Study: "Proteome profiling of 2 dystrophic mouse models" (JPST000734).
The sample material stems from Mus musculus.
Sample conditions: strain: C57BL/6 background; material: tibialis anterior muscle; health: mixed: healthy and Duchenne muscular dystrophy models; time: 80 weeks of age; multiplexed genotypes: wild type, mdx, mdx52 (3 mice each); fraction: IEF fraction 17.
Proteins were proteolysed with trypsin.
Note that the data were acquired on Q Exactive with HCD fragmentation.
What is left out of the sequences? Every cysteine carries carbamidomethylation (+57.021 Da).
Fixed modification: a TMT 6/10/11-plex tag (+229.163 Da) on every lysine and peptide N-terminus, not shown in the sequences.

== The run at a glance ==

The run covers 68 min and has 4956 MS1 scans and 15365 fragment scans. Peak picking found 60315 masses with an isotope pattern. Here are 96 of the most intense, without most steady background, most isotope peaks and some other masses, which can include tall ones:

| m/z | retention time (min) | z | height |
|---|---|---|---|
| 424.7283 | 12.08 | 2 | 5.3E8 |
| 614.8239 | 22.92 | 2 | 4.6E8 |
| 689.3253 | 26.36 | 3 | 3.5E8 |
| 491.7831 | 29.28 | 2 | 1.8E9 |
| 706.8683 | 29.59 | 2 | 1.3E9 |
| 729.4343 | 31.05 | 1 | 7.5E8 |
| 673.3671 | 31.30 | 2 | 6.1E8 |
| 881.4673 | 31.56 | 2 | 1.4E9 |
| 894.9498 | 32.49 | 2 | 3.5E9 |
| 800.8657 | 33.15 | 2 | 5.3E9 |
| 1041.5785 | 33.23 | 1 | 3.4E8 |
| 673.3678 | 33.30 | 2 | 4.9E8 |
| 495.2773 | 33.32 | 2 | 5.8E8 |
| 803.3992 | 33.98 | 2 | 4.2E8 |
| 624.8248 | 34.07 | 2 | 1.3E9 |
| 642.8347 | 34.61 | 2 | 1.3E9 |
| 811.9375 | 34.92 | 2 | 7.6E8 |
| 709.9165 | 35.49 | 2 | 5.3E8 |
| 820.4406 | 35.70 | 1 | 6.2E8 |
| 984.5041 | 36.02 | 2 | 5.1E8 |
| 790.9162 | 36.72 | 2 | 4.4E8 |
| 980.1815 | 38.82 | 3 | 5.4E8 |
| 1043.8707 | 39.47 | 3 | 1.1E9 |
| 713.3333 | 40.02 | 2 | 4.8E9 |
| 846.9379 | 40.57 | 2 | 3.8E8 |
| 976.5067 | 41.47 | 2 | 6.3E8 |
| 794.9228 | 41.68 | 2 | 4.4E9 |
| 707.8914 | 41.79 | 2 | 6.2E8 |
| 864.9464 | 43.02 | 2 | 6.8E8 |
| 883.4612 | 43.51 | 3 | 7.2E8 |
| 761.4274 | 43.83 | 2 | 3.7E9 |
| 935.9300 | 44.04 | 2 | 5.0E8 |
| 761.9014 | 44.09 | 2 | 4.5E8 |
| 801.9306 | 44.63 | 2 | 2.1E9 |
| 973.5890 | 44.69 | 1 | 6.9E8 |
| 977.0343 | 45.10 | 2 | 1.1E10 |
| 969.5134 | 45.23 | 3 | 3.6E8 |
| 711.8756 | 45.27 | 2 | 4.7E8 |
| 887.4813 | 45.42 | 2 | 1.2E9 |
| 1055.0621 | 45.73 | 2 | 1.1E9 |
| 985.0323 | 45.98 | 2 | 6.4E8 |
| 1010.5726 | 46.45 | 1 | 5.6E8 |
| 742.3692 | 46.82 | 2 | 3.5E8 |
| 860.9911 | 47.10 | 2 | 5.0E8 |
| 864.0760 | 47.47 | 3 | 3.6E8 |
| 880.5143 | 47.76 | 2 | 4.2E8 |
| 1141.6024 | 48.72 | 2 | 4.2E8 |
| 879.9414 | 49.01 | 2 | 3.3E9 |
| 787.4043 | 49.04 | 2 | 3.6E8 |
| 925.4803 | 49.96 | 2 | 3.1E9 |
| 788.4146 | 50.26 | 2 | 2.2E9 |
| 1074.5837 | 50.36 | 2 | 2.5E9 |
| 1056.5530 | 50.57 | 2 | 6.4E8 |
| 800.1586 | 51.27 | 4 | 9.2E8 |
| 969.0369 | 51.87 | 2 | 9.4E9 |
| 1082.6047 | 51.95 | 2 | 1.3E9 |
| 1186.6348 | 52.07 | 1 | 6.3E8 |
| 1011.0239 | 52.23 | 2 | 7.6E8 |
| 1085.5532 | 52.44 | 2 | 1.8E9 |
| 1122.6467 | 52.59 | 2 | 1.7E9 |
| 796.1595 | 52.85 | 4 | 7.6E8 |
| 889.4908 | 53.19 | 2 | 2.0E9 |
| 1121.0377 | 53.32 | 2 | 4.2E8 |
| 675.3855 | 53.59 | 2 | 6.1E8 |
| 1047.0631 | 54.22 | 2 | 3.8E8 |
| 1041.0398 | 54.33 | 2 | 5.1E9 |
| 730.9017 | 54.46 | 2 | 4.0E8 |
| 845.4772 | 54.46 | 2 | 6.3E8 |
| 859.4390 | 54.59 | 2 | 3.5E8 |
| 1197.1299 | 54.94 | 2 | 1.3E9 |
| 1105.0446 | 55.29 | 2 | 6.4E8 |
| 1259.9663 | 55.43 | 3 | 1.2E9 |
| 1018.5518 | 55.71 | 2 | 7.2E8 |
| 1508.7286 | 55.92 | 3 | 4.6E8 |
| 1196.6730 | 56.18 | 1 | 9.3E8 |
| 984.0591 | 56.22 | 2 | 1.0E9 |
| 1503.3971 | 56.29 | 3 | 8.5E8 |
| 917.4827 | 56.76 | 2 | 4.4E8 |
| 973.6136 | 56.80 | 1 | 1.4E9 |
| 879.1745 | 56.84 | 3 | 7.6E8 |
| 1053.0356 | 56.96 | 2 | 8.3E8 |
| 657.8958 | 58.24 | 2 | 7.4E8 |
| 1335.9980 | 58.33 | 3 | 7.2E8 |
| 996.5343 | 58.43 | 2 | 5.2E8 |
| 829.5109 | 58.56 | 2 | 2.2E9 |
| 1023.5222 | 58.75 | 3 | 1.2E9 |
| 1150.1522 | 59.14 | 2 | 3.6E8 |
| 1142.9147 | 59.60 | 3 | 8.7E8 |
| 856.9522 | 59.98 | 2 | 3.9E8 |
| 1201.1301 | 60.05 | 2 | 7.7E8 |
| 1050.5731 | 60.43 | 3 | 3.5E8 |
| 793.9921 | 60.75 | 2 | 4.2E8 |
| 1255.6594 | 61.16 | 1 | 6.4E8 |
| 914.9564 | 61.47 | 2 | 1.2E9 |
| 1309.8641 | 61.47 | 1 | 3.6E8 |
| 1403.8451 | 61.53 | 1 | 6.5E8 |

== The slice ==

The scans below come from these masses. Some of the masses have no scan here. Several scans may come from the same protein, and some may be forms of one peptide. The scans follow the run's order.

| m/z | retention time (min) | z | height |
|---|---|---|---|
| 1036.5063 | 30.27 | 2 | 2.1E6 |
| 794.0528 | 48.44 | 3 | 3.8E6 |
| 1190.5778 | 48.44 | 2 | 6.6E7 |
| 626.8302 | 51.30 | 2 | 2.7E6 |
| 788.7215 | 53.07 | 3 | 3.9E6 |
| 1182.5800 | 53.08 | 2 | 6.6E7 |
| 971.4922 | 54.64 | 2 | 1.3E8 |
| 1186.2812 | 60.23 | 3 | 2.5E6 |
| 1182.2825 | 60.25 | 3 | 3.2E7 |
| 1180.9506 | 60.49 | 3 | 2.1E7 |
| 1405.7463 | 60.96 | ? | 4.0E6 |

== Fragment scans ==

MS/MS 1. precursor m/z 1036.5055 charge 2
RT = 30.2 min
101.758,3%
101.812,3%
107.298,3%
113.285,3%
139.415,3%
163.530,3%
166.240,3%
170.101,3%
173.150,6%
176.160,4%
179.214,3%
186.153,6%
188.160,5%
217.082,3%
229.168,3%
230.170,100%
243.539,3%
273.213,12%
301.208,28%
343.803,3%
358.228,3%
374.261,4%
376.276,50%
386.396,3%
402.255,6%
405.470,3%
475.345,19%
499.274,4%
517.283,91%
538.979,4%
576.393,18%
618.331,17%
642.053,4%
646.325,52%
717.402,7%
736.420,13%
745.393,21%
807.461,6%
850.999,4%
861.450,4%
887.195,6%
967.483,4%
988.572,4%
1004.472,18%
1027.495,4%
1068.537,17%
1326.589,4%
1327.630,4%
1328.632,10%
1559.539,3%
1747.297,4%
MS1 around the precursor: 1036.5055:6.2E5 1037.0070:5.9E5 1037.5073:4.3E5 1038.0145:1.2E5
Assignment: ATN[Deamidated]EVGSDTCACTVK (high, 99%)
Peak assignments:
internal-TN[Deamidated]	217.082
cleaved tag	230.170
a1	273.213
b1	301.208
a2	374.261
y1	376.276
b2	402.255
y2	475.345
b3-H2O	499.274
b3	517.283
y3	576.393
a4	618.331
b4	646.325
a5	717.402
y4	736.420
b5	745.393
y5	807.461
y6	967.483
b8	1004.472
p-H2O++	1027.495
y7	1068.537
y10	1327.630

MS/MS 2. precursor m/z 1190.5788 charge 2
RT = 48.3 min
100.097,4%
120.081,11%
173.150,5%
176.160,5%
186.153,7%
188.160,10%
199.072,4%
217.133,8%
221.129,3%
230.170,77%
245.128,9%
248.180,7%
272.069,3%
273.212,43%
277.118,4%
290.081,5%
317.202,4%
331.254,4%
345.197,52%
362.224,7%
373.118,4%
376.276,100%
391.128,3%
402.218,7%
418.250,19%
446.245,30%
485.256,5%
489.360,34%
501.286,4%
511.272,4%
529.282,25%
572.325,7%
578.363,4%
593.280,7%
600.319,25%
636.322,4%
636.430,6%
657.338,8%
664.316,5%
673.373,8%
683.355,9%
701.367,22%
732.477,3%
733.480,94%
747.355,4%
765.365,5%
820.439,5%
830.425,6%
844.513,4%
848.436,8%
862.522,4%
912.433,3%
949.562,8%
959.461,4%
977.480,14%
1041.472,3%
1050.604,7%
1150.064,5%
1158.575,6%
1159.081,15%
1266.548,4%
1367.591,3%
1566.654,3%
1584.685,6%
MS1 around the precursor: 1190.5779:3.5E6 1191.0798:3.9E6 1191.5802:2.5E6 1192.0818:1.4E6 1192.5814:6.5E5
Assignment: DTM[Oxidation]ATFECETSEPFIK (high, 99%)
Peak assignments:
imm F	120.081
internal-PF-CO	217.133
cleaved tag	230.170
internal-PF	245.128
internal-EC-H2O	272.069
internal-FE	277.118
internal-EC	290.081
a1	317.202
b1	345.197
internal-CET-H2O	373.118
y1	376.276
internal-CET	391.128
a2	418.250
b2	446.245
y2	489.360
b3-CH4SO	529.282
b3	593.280
b4-CH4SO	600.319
a4	636.322
y3	636.430
b4	664.316
b5-CH4SO	701.367
y4	733.480
b5-H2O	747.355
b5	765.365
y5-H2O	844.513
b6-CH4SO	848.436
y5	862.522
b6	912.433
y6	949.562
b7-CH4SO	977.480
b7	1041.472
y7	1050.604
p-CH4SO++	1158.575
p-CH4SO++ isotope	1159.081
b9-CH4SO	1266.548
b10-CH4SO	1367.591

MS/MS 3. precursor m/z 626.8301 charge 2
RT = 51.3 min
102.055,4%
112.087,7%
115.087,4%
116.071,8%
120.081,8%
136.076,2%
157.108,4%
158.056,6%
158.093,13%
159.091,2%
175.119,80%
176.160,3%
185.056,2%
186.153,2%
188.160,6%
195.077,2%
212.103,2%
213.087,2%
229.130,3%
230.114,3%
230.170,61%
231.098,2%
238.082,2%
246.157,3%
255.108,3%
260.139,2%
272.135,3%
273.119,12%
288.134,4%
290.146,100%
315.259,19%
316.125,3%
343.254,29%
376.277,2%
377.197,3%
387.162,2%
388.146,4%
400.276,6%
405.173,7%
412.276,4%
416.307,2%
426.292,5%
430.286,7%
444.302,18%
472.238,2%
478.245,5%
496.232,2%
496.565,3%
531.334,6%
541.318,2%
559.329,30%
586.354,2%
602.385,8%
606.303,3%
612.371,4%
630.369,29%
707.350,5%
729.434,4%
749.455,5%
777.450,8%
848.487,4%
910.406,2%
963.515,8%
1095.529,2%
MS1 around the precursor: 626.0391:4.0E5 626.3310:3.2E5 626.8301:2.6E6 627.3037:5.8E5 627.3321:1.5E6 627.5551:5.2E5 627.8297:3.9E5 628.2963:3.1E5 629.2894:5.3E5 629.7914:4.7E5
Assignment: ITWFAN[Deamidated]DR (high, 99%)
Peak assignments:
imm R-NH3	112.087
imm F	120.081
y1-H2O	157.108
y1-NH3	158.093
imm W	159.091
y1	175.119
cleaved tag	230.170
internal-TW-CO	260.139
y2-H2O	272.135
y2-NH3	273.119
internal-TW	288.134
y2	290.146
a1	315.259
b1	343.254
y3-H2O	387.162
y3-NH3	388.146
y3	405.173
a2	416.307
b2-H2O	426.292
b2	444.302
a3	602.385
b3-H2O	612.371
a4	749.455
b4	777.450
b5	848.487
y7	910.406
b6	963.515

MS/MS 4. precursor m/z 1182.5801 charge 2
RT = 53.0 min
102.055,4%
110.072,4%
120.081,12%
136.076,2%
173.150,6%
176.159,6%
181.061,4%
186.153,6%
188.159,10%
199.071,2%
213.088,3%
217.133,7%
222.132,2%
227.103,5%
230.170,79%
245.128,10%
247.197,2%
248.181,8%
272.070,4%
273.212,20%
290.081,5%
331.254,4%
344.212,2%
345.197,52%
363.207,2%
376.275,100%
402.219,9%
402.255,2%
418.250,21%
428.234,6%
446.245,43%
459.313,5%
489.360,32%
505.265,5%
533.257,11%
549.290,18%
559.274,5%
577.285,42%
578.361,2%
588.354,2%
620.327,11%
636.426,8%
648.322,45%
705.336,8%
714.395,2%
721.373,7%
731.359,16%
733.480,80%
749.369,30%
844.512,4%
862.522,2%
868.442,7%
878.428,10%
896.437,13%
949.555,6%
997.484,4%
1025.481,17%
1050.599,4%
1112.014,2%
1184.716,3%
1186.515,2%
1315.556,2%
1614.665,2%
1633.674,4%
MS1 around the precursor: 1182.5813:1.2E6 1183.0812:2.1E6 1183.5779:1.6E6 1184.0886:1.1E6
Against scan 2, this peptide measures about 16.00 Da lighter. Shared peaks include that scan's b2, y1, y2, y3, y4, y5, y6 and y7. Moved by the same mass: scan 2's b3 to 577.285, b4 to 648.322, b5 to 749.369, b6 to 896.437, b7 to 1025.481.
Assignment: DTMATFECETSEPFIK (high, 99%)
Peak assignments:
imm E	102.055
imm F	120.081
internal-PF-CO	217.133
internal-EP	227.103
cleaved tag	230.170
internal-PF	245.128
internal-EC-H2O	272.070
internal-EC	290.081
b1	345.197
y1	376.275
a2	418.250
b2-H2O	428.234
b2	446.245
y2	489.360
a3	549.290
b3-H2O	559.274
b3	577.285
a4	620.327
y3	636.426
b4	648.322
a5	721.373
b5-H2O	731.359
y4	733.480
b5	749.369
y5-H2O	844.512
y5	862.522
a6	868.442
b6-H2O	878.428
b6	896.437
y6	949.555
a7	997.484
b7	1025.481
y7	1050.599

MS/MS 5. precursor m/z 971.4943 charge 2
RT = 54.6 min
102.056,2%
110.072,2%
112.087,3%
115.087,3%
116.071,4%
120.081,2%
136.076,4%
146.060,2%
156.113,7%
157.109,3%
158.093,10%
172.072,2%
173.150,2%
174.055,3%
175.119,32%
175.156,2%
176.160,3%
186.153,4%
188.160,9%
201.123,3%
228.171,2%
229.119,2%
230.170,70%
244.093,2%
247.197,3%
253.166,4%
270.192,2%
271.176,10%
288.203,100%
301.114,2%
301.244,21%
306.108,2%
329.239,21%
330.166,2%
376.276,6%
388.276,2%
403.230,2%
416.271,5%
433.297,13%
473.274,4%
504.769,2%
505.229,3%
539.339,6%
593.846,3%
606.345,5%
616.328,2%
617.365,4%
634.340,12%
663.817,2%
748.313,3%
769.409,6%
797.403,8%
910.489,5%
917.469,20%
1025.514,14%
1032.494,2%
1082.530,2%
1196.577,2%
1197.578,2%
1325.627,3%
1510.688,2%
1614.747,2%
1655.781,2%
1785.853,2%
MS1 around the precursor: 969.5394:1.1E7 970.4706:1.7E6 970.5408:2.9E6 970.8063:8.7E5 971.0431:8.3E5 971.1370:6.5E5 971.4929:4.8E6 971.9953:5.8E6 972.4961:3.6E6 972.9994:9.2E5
Assignment: VSW[Dioxidation]YLDGNEITDLR (fairly high, 90%)
Peak assignments:
imm E	102.056
imm R-NH3	112.087
imm Y	136.076
y1-H2O	157.109
y1-NH3	158.093
internal-GN	172.072
y1	175.119
internal-LD-CO	201.123
internal-LD	229.119
cleaved tag	230.170
internal-NE	244.093
y2-H2O	270.192
y2-NH3	271.176
y2	288.203
internal-GNE	301.114
a1	301.244
internal-SW[Dioxidation]	306.108
b1	329.239
internal-ITD	330.166
a2	388.276
y3	403.230
b2	416.271
a3	606.345
b3-H2O	616.328
y5	617.365
b3	634.340
a4	769.409
b4	797.403
b5	910.489
y8	917.469
b6	1025.514
y9	1032.494
b7	1082.530
b8	1196.577
b8 isotope	1197.578
b9	1325.627

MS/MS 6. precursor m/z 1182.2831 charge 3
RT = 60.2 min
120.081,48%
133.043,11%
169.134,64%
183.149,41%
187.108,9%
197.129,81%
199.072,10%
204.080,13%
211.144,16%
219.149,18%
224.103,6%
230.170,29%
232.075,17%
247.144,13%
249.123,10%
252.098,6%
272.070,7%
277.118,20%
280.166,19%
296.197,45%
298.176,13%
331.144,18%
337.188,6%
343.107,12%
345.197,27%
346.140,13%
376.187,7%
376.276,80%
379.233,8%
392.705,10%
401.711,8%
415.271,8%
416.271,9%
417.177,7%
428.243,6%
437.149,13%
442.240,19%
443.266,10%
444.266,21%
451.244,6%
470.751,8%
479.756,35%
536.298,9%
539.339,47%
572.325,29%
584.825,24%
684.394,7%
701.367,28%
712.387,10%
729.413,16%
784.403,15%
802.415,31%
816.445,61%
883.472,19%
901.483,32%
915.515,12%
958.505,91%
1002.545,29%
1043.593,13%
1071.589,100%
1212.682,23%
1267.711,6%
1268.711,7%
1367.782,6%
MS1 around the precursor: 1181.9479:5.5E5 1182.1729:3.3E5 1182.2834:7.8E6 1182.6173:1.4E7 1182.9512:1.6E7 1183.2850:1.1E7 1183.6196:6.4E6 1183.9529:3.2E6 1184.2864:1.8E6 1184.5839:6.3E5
Assignment: DVQETVGLPVVFECAVSGSEPISVSW[Trp->Kynurenin]YK (fairly high, 90%)
Peak assignments:
imm F	120.081
imm C(cam)	133.043
internal-PV-CO	169.134
internal-LP-CO	183.149
internal-VS	187.108
internal-PV	197.129
internal-CA-CO	204.080
internal-LP	211.144
internal-VF-CO	219.149
cleaved tag	230.170
internal-CA	232.075
internal-VF	247.144
internal-FE-CO	249.123
internal-FE	277.118
internal-PIS-H2O	280.166
internal-PVV	296.197
internal-PIS	298.176
internal-CAV	331.144
b1	345.197
internal-VFE	376.187
y1	376.276
a2	416.271
internal-FEC	437.149
internal-PVVF	443.266
b2	444.266
y2	539.339
b3	572.325
b4	701.367
y3-NH3	712.387
y3	729.413
b5-H2O	784.403
b5	802.415
y4	816.445
b6-H2O	883.472
b6	901.483
y5	915.515
b7	958.505
y6	1002.545
a8	1043.593
b8	1071.589
y8	1212.682
b10	1267.711
b10 isotope	1268.711

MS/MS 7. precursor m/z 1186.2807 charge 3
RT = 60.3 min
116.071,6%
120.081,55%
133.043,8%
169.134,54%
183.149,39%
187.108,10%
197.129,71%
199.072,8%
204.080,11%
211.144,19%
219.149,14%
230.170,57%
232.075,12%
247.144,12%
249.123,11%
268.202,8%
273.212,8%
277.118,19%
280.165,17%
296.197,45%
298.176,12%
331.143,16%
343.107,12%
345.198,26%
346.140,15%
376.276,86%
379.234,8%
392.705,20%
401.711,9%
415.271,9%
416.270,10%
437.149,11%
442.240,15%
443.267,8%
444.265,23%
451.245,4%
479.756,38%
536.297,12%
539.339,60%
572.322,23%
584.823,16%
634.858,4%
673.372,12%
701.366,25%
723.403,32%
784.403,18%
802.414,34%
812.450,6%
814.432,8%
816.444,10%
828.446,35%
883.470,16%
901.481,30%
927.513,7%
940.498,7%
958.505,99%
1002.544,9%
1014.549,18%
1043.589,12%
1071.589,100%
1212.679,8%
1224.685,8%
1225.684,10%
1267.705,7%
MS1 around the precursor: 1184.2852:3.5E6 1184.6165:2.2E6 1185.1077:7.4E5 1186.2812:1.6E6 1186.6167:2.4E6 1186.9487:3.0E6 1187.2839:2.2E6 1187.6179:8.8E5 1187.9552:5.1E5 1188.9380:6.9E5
Compared with scan 6, this peptide measures about 11.99 Da heavier. Recurring here: scan 6's b4, b5, b6, b7, b8, b10, y1 and y2. Shifted by that mass: that scan's y4 to 828.446, y5 to 927.513, y6 to 1014.549, y8 to 1224.685.
Assignment: DVQETVGLPVVFECAVSGSEPISVSW[Oxidation]YK (medium, 75%)
Peak assignments:
imm F	120.081
imm C(cam)	133.043
internal-PV-CO	169.134
internal-LP-CO	183.149
internal-VS	187.108
internal-PV	197.129
internal-CA-CO	204.080
internal-LP	211.144
internal-VF-CO	219.149
cleaved tag	230.170
internal-CA	232.075
internal-VF	247.144
internal-FE-CO	249.123
internal-FE	277.118
internal-PIS-H2O	280.165
internal-PVV	296.197
internal-PIS	298.176
internal-CAV	331.143
b1	345.198
y1	376.276
a2	416.270
internal-FEC	437.149
internal-PVVF	443.267
b2	444.265
y2	539.339
b3	572.322
a4	673.372
b4	701.366
y3-H2O	723.403
b5-H2O	784.403
b5	802.414
y4	828.446
b6-H2O	883.470
b6	901.481
y5	927.513
b7-H2O	940.498
b7	958.505
y6	1014.549
a8	1043.589
b8	1071.589
y8	1224.685
y8 isotope	1225.684
b10	1267.705

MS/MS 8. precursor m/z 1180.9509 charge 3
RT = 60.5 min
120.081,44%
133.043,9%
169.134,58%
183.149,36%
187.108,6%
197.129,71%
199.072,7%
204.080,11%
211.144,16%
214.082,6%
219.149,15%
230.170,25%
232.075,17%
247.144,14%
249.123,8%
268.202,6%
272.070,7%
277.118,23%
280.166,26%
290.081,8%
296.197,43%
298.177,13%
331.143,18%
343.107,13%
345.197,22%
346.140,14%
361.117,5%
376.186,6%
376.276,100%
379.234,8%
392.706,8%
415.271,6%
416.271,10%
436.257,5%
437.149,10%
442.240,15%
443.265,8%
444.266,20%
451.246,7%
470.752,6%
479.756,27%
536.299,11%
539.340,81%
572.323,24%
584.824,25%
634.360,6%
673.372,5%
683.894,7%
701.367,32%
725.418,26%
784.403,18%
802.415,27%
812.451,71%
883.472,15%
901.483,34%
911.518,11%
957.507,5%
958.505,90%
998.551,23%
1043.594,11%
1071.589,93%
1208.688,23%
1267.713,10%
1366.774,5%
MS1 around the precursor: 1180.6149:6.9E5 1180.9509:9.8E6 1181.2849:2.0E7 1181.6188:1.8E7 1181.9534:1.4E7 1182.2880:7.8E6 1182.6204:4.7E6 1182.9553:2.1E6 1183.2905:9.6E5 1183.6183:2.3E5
Compared with scan 6, the neutral mass is about 4.00 Da lighter. Recurring here: scan 6's b4, b5, b6, b7, b8, b10, y1 and y2. Shifted by that mass: that scan's y3 to 725.418, y4 to 812.451, y5 to 911.518, y6 to 998.551, y8 to 1208.688.
Assignment: DVQETVGLPVVFECAVSGSEPISVSWYK (high, 99%)
Peak assignments:
imm F	120.081
imm C(cam)	133.043
internal-PV-CO	169.134
internal-LP-CO	183.149
internal-VS	187.108
internal-PV	197.129
internal-CA-CO	204.080
internal-LP	211.144
internal-VF-CO	219.149
cleaved tag	230.170
internal-CA	232.075
internal-VF	247.144
internal-FE-CO	249.123
internal-EC-H2O	272.070
internal-FE	277.118
internal-PIS-H2O	280.166
internal-EC	290.081
internal-PVV	296.197
internal-PIS	298.177
internal-CAV	331.143
internal-ECA-H2O	343.107
b1	345.197
internal-ECA	361.117
internal-VFE	376.186
y1	376.276
a2	416.271
internal-FEC	437.149
internal-PVVF	443.265
b2	444.266
y2	539.340
b3	572.323
a4	673.372
b4	701.367
y3	725.418
b5-H2O	784.403
b5	802.415
y4	812.451
b6-H2O	883.472
b6	901.483
y5	911.518
b7	958.505
y6	998.551
a8	1043.594
b8	1071.589
y8	1208.688
b10	1267.713
b11	1366.774

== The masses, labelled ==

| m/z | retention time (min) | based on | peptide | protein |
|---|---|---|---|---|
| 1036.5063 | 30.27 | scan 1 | ATN[Deamidated]EVGSDTCACTVK | Ttn |
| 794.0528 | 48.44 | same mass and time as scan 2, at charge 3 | DTM[Oxidation]ATFECETSEPFIK | Ttn |
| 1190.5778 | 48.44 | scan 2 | DTM[Oxidation]ATFECETSEPFIK | Ttn |
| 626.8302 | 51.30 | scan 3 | ITWFAN[Deamidated]DR | Ttn |
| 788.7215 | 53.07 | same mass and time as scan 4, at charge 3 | DTMATFECETSEPFIK | Ttn |
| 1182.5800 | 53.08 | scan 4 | DTMATFECETSEPFIK | Ttn |
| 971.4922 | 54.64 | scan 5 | VSW[Dioxidation]YLDGNEITDLR | Ttn |
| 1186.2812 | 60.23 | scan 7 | DVQETVGLPVVFECAVSGSEPISVSW[Oxidation]YK (uncertain) | Ttn, if the peptide is right |
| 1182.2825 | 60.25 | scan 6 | DVQETVGLPVVFECAVSGSEPISVSW[Trp->Kynurenin]YK | Ttn |
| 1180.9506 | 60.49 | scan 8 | DVQETVGLPVVFECAVSGSEPISVSWYK | Ttn |
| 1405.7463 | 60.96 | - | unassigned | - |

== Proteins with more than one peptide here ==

- Scans 1, 2, 3, 4, 5, 6 and 8: 5 peptides of Titin (Ttn, A2ASS6). These scans cover residues 2195-2210, 5219-5226, 5781-5794, 7420-7434 and 8953-8980 of its 35213 residues. Scan 7 may belong here too.